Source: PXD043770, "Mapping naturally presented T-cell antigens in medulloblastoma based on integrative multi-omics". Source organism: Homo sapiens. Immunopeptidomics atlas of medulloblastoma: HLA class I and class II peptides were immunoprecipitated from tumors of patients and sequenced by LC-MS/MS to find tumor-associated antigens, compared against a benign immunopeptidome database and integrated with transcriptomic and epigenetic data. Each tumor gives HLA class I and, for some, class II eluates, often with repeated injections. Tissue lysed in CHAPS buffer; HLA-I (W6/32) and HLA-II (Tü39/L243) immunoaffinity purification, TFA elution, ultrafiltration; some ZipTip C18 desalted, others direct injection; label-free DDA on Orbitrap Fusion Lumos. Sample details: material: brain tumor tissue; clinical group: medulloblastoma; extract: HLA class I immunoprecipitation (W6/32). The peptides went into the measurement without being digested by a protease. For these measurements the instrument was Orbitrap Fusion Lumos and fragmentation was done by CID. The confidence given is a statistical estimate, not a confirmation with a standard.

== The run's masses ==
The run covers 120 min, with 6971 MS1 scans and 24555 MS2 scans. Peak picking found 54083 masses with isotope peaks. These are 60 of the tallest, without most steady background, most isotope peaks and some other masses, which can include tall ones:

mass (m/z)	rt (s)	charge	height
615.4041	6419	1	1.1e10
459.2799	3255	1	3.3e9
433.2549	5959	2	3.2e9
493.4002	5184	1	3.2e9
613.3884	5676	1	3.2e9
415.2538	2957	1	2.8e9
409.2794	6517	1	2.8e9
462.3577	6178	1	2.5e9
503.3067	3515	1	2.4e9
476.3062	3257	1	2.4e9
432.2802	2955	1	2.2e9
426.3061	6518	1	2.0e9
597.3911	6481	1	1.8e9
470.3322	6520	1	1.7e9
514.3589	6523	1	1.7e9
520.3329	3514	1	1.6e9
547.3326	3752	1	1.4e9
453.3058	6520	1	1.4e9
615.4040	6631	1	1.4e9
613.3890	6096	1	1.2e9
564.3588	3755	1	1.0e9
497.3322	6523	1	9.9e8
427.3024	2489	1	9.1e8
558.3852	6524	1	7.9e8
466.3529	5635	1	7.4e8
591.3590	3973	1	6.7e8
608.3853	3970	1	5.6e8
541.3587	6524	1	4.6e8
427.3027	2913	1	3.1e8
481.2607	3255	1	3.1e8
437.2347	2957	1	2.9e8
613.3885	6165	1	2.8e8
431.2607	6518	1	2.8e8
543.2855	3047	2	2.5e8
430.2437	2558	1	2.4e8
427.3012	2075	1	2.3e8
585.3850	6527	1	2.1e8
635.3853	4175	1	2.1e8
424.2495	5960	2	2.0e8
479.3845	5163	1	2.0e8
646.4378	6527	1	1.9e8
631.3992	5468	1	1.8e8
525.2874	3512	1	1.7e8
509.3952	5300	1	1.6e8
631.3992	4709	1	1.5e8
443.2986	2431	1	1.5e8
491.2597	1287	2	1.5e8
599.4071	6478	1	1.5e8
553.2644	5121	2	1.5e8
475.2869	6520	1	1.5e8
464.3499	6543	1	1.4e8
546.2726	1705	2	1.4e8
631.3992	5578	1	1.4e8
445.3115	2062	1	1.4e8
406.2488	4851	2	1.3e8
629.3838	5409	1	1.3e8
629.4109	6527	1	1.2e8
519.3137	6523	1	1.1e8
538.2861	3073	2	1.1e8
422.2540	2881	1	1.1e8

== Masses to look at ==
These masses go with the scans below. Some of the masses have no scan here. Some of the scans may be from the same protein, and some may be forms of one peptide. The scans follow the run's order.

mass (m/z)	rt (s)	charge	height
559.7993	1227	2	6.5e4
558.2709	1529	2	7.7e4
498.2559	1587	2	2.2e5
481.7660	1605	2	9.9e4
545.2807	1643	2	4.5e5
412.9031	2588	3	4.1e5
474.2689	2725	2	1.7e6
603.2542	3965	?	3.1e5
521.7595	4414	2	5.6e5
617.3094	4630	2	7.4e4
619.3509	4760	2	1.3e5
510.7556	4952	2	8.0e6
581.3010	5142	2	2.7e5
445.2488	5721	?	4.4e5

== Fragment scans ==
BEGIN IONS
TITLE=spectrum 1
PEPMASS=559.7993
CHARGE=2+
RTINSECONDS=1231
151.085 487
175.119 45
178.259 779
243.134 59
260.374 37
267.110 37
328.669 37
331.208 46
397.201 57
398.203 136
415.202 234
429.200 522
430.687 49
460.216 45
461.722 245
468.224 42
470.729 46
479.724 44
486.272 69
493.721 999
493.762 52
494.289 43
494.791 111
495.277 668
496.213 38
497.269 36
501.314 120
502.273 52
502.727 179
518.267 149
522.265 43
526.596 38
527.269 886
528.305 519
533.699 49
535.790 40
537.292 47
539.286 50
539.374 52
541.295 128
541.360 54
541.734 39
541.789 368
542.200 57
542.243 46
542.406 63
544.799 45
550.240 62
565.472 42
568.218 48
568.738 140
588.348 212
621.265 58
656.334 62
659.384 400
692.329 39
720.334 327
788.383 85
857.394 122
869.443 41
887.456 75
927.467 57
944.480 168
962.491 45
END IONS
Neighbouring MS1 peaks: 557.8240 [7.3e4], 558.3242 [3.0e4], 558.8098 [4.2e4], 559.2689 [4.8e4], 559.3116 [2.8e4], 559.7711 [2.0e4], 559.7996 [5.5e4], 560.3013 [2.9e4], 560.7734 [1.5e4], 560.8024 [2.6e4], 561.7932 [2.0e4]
Sequences that fit:
* ESSRASGLVGR - almost certain
Source protein: SUN domain-containing protein 2 (SUN2, Q9UH99)
Explained peaks:
* 495.277 = y10²⁺
* 659.384 = y7
* 588.348 = y6
* 944.480 = b10
* 501.314 = y5
* 788.383 = b8
* 887.456 = b9
* 486.272 = y10-H2O²⁺
* 331.208 = y3
* 460.216 = b4
* 175.119 = y1
* 869.443 = b9-H2O

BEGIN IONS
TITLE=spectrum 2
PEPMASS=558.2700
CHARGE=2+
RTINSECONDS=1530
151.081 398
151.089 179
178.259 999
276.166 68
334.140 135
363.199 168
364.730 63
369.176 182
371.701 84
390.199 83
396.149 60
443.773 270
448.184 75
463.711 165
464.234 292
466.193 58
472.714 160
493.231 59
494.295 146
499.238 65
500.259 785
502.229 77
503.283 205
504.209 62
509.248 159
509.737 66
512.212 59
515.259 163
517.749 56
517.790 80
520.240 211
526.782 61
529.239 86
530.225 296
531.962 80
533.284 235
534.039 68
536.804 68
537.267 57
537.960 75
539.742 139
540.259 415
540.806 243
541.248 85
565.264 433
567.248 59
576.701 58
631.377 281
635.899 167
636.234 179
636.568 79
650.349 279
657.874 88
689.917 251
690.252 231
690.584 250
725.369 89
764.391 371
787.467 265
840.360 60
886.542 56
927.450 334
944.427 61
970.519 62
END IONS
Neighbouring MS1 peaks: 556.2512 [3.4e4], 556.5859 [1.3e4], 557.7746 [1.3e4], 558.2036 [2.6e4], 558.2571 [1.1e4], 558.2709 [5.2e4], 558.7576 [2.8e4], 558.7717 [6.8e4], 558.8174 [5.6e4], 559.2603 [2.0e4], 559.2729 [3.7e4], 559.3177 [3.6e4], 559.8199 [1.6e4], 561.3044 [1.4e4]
Sequences that fit:
* STYNVSTSTR - almost certain
Source protein: Poly(A) polymerase gamma (PAPOLG, Q9BWT3)
Explained peaks:
* 565.264 = b5
* 764.391 = y7
* 927.450 = y8
* 464.234 = y8²⁺
* 650.349 = y6
* 363.199 = y3
* 334.140 = b3-H2O
* 448.184 = b4-H2O
* 276.166 = y2
* 466.193 = b4
* 537.267 = a5

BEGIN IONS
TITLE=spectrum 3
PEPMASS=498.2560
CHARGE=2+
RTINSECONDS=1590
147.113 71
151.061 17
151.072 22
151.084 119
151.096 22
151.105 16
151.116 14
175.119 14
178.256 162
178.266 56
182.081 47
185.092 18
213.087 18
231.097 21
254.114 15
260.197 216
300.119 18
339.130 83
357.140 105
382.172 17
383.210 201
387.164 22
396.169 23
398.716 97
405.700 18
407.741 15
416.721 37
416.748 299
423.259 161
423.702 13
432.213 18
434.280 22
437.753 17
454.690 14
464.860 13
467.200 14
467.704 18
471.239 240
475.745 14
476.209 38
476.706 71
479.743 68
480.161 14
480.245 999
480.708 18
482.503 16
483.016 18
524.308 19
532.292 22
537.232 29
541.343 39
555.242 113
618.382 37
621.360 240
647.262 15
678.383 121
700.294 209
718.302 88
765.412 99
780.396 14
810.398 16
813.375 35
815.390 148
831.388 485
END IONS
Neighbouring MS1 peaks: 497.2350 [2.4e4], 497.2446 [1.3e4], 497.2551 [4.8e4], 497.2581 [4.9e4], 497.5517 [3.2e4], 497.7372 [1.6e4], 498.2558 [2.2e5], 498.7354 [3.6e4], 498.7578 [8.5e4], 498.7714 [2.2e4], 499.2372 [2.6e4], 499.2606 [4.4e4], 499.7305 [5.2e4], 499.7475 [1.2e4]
Sequences that fit:
* ETSGPTYIK - almost certain
Source protein: Uncharacterized aarF domain-containing protein kinase 2 (ADCK2, Q7Z695)
Explained peaks:
* 831.388 = b8-H2O
* 621.360 = y5
* 260.197 = y2
* 383.210 = y7²⁺
* 423.259 = y3
* 678.383 = y6
* 555.242 = b6-H2O
* 357.140 = b4-H2O
* 765.412 = y7
* 718.302 = b7-H2O
* 147.113 = y1
* 231.097 = b2
* 524.308 = y4
* 300.119 = b3-H2O
* 213.087 = b2-H2O

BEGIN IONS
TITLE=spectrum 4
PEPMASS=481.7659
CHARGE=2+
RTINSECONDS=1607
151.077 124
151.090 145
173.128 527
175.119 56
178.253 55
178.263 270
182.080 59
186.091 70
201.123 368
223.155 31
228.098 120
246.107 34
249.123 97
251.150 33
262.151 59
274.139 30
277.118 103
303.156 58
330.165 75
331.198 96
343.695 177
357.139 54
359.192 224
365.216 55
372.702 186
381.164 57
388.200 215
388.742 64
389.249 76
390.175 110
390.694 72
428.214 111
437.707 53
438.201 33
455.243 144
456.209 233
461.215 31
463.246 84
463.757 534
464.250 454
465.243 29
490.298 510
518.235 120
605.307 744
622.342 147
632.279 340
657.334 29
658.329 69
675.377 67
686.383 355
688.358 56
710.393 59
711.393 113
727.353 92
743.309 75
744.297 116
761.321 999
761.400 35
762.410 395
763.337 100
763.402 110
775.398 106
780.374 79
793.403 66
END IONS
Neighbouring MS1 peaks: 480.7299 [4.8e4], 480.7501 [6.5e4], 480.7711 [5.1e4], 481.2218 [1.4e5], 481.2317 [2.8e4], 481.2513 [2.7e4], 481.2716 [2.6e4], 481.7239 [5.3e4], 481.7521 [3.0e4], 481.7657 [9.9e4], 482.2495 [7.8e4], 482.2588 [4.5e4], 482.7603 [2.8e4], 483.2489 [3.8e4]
Sequences that fit:
* VTSSINVSR - highly likely
Source protein: Leucine-rich repeat-containing protein 70 (LRRC70, Q7Z2Q7)
Explained peaks:
* 173.128 = a2
* 762.410 = y7
* 201.123 = b2
* 372.702 = y7-H2O²⁺
* 675.377 = y6
* 262.151 = y2
* 175.119 = y1

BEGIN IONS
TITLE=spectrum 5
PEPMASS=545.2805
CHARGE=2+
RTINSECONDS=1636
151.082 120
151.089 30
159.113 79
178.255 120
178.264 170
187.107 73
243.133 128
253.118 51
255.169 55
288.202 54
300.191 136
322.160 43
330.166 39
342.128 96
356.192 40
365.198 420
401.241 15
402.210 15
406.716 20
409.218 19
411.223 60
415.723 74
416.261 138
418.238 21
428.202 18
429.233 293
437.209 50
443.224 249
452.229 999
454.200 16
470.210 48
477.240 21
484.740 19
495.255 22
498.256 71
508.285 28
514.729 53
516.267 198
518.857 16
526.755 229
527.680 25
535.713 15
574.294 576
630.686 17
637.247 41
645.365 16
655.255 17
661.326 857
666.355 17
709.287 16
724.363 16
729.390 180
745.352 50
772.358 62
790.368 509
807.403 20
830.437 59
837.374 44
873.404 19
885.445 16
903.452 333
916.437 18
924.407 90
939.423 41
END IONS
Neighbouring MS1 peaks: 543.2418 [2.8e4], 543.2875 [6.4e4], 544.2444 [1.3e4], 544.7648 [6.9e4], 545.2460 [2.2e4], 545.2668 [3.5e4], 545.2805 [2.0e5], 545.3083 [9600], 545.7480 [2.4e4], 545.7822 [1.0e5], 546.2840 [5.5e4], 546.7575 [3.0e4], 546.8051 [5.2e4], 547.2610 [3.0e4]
Sequences that fit:
* SVIESPSTNR - almost certain
Source protein: Nuclear receptor-interacting protein 1 (NRIP1, P48552)
Explained peaks:
* 452.229 = y8²⁺
* 661.326 = y6
* 574.294 = y5
* 790.368 = y7
* 903.452 = y8
* 429.233 = b4
* 443.224 = y8-H2O²⁺
* 516.267 = b5
* 300.191 = b3
* 243.133 = internal IE
* 159.113 = a2
* 187.107 = b2
* 498.256 = b5-H2O
* 772.358 = y7-H2O
* 411.223 = b4-H2O
* 322.160 = y6-H2O²⁺
* 330.166 = internal IES
* 477.240 = y4
* 885.445 = y8-H2O
* 401.241 = a4

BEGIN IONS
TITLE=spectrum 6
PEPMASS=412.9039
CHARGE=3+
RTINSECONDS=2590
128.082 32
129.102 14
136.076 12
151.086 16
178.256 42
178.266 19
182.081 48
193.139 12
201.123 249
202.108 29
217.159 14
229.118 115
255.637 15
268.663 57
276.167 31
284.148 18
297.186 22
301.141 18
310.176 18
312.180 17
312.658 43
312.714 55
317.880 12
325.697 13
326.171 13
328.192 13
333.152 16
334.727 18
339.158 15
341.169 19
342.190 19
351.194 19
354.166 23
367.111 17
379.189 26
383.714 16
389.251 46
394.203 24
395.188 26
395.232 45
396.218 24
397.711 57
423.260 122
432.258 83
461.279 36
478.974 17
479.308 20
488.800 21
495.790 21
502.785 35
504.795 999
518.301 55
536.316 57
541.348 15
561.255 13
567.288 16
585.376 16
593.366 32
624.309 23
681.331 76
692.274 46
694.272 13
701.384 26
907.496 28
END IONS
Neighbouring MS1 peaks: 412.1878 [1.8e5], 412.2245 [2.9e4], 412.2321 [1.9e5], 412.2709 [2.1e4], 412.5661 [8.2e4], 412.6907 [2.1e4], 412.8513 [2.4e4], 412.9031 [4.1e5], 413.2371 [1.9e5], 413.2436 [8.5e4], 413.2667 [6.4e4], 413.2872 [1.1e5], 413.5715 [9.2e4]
Sequences that fit:
* DISGKTVFITR - almost certain
Source protein: Coiled-coil and C2 domain-containing protein 2A (CC2D2A, Q9P2K1)
Explained peaks:
* 504.795 = y9²⁺
* 201.123 = a2
* 229.118 = b2
* 268.663 = y4²⁺
* 536.316 = y4
* 389.251 = y3
* 461.279 = y8²⁺
* 276.167 = y2
* 701.384 = b7
* 495.790 = y9-H2O²⁺
* 351.194 = b7²⁺
* 342.190 = b7-H2O²⁺

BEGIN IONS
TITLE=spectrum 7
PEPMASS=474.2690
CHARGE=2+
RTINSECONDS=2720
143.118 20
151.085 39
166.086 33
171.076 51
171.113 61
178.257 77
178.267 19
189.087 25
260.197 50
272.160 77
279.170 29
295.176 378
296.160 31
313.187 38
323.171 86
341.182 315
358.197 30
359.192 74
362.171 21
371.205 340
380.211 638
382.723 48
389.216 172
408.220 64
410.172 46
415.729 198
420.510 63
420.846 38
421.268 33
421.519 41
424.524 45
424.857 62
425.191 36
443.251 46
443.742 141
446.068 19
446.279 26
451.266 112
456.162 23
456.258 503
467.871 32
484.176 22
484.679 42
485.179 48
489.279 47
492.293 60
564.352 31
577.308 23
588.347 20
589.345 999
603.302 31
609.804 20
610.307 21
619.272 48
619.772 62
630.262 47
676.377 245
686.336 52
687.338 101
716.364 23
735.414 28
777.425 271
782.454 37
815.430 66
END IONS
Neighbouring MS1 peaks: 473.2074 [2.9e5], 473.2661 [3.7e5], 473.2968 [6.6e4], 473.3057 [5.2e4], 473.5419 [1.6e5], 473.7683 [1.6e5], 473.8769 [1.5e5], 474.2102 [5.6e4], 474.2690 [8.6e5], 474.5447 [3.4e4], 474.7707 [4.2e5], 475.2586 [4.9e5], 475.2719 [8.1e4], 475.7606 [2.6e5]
Sequences that fit:
* VATSPGRLF - almost certain
Source protein: SUN domain-containing protein 2 (SUN2, Q9UH99)
Explained peaks:
* 589.345 = y5
* 380.211 = y7-H2O²⁺
* 295.176 = y5²⁺
* 341.182 = b4-H2O
* 777.425 = y7
* 676.377 = y6
* 415.729 = y8-H2O²⁺
* 389.216 = y7²⁺
* 272.160 = b3
* 359.192 = b4
* 171.113 = b2
* 492.293 = y4
* 171.076 = internal TS-H2O
* 382.723 = b8-H2O²⁺
* 782.454 = b8
* 166.086 = y1
* 279.170 = y2
* 189.087 = internal TS
* 143.118 = a2

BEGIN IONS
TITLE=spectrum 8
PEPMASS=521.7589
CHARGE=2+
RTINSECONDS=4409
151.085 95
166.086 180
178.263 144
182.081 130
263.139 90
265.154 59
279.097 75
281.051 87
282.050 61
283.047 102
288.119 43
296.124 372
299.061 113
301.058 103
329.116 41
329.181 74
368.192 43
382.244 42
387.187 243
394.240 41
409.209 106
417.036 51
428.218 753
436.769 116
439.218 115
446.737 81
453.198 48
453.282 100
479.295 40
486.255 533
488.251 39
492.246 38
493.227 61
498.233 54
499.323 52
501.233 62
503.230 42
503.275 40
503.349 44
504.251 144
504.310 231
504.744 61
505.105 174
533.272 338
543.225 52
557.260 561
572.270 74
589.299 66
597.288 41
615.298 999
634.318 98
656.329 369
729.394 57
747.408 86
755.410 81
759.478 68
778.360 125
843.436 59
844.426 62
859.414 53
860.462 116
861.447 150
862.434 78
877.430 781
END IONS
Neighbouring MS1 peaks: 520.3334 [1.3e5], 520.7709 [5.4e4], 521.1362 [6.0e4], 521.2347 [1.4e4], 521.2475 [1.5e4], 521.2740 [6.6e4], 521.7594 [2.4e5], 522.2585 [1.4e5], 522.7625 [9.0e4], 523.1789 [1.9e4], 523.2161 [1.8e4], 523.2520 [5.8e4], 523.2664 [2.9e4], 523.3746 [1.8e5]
Sequences that fit:
* SEAVVEYVF - almost certain
Source protein: Staphylococcal nuclease domain-containing protein 1 (SND1, Q7KZF4)
Explained peaks:
* 615.298 = b6
* 877.430 = b8
* 428.218 = y3
* 557.260 = y4
* 486.255 = b5
* 656.329 = y5
* 387.187 = b4
* 166.086 = y1
* 778.360 = b7
* 263.139 = internal YV
* 265.154 = y2
* 859.414 = b8-H2O
* 288.119 = b3
* 597.288 = b6-H2O
Probably co-isolated: GLTNFTLNY (2+), giving y1 182.081, y2 296.124, y3 409.209, b5 533.272, b6 634.318, b7 747.408, b8 861.447

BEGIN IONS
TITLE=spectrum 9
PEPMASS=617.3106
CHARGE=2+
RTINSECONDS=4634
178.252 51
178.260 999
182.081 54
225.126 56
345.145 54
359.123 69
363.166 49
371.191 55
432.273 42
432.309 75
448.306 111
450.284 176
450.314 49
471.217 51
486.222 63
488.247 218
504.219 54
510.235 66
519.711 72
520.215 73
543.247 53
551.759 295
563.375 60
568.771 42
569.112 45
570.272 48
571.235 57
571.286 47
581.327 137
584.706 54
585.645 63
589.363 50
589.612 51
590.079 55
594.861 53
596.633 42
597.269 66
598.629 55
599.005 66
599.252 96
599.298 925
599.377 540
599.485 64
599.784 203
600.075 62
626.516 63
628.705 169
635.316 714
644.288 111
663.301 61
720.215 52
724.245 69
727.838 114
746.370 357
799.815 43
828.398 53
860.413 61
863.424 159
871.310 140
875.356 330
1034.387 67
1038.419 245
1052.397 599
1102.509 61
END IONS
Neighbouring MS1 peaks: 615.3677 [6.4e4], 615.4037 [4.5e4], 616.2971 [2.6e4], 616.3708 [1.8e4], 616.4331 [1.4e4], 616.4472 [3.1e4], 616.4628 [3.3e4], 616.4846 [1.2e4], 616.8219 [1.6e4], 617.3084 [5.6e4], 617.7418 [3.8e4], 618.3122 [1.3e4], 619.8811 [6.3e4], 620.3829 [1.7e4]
Sequences that fit:
* QEIDIFNNQL - almost certain
Source protein: Intersectin-1 (ITSN1, Q15811)
Explained peaks:
* 599.298 = b5
* 635.316 = y5
* 746.370 = b6
* 488.247 = y4
* 863.424 = y7
* 486.222 = b4
* 1102.509 = b9
* 860.413 = b7
* 371.191 = b3
* 504.219 = internal FNNQ
* 471.217 = y4-NH3

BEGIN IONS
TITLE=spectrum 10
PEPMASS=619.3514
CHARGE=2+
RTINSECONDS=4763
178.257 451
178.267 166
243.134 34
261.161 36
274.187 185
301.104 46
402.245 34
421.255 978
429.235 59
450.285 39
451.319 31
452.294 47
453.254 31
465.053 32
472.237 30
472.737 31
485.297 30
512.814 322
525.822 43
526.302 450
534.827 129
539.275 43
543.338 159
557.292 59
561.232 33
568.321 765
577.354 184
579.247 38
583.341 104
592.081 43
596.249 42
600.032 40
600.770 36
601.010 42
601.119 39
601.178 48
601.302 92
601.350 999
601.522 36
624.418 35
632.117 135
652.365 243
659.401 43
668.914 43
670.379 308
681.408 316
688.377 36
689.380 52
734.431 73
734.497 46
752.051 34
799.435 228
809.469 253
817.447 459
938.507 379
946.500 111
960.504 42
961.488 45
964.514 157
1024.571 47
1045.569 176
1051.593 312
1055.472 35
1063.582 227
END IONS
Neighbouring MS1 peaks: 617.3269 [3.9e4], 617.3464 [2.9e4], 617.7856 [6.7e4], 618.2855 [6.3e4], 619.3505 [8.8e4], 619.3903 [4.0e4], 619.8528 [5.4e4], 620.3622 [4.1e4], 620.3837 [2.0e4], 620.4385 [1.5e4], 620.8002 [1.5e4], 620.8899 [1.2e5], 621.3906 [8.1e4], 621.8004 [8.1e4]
Sequences that fit:
* SVIEQLFFVR - almost certain
Source protein: COUP transcription factor 2 (NR2F2, P24468) (or a close relative)
Explained peaks:
* 421.255 = y3
* 568.321 = y4
* 817.447 = b7
* 526.302 = y8²⁺
* 938.507 = y7
* 681.408 = y5
* 1051.593 = y8
* 670.379 = b6
* 809.469 = y6
* 652.365 = b6-H2O
* 799.435 = b7-H2O
* 1063.582 = b9
* 274.187 = y2
* 1045.569 = b9-H2O
* 964.514 = b8
* 946.500 = b8-H2O
* 429.235 = b4
* 557.292 = b5
* 539.275 = b5-H2O
* 261.161 = internal LF
* 243.134 = internal IE

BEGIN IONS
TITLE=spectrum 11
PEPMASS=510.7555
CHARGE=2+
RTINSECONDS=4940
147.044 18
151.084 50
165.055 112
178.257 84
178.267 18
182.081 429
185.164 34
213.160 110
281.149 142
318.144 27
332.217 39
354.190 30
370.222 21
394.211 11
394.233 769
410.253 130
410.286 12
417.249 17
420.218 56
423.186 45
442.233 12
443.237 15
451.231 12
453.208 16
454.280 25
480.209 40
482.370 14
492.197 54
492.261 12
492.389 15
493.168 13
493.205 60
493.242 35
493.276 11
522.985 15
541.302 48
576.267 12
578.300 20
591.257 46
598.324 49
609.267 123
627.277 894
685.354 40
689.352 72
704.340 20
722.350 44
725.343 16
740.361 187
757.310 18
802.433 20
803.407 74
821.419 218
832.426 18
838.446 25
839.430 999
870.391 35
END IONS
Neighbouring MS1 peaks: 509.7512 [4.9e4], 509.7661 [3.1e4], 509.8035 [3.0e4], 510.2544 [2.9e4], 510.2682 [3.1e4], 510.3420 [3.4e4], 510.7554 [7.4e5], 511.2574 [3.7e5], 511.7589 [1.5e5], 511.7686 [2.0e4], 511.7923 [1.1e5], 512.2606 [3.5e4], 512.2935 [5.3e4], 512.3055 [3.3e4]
Sequences that fit:
* STFSGFLVY - almost certain
Source protein: Complement C1q tumor necrosis factor-related protein 5 (C1QTNF5, Q9BXJ0)
Explained peaks:
* 839.430 = b8
* 627.277 = b6
* 394.233 = y3
* 182.081 = y1
* 821.419 = b8-H2O
* 740.361 = b7
* 281.149 = y2
* 609.267 = b6-H2O
* 213.160 = internal LV
* 598.324 = y5
* 541.302 = y4
* 423.186 = b4
* 722.350 = b7-H2O
* 685.354 = y6
* 480.209 = b5
* 185.164 = internal LV-CO
* 318.144 = b3-H2O
* 832.426 = y7
* 417.249 = internal GFLV

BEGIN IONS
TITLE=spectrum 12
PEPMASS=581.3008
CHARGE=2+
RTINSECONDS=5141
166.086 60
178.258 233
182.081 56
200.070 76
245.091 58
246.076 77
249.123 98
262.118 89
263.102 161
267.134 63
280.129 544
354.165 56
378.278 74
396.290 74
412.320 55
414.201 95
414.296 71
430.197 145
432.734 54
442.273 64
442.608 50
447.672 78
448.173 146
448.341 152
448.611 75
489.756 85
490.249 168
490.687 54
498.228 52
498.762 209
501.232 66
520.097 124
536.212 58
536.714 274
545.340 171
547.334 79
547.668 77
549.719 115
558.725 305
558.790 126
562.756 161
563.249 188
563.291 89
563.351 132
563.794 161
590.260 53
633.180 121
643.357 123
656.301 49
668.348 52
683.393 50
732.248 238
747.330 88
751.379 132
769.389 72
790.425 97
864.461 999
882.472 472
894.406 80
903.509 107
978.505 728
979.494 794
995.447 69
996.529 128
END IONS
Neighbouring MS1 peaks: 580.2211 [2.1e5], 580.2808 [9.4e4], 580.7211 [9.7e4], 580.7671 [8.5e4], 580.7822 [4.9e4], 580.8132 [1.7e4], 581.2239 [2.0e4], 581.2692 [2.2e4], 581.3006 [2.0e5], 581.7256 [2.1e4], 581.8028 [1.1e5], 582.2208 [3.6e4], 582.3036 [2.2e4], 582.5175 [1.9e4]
Sequences that fit:
* EELFHLLNF - almost certain
Source protein: Chromodomain-helicase-DNA-binding protein 4 (CHD4, Q14839) (or a close relative)
Explained peaks:
* 864.461 = b7-H2O
* 979.494 = b8-NH3
* 978.505 = b8-H2O
* 280.129 = y2
* 882.472 = b7
* 498.762 = b8²⁺
* 490.249 = b8-NH3²⁺
* 263.102 = y2-NH3
* 751.379 = b6-H2O
* 643.357 = y5
* 903.509 = y7
* 790.425 = y6
* 262.118 = y2-H2O
* 489.756 = b8-H2O²⁺
* 769.389 = b6
* 501.232 = b4-H2O
* 166.086 = y1
* 354.165 = b3-H2O
* 432.734 = b7-H2O²⁺
* 656.301 = b5

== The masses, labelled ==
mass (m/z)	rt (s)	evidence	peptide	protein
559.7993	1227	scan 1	ESSRASGLVGR	SUN2
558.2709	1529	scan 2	STYNVSTSTR	PAPOLG
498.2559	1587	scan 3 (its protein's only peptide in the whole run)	ETSGPTYIK	ADCK2 (rests on one peptide)
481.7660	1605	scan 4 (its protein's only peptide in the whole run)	VTSSINVSR	LRRC70 (rests on one peptide)
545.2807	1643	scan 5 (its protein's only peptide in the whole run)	SVIESPSTNR	NRIP1 (rests on one peptide)
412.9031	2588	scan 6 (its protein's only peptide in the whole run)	DISGKTVFITR	CC2D2A (rests on one peptide)
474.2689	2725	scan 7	VATSPGRLF	SUN2
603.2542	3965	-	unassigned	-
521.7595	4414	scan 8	SEAVVEYVF	SND1
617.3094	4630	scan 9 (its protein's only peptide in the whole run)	QEIDIFNNQL	ITSN1 (rests on one peptide)
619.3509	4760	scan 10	SVIEQLFFVR	NR2F2 (or a close relative)
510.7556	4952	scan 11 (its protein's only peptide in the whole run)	STFSGFLVY	C1QTNF5 (rests on one peptide)
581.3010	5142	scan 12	EELFHLLNF	CHD4 (or a close relative)
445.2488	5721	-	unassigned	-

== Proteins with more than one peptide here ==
- Scans 1 and 7: 2 peptides of SUN domain-containing protein 2 (SUN2, Q9UH99). These scans cover residues 111-121 and 169-177 of its 717 residues.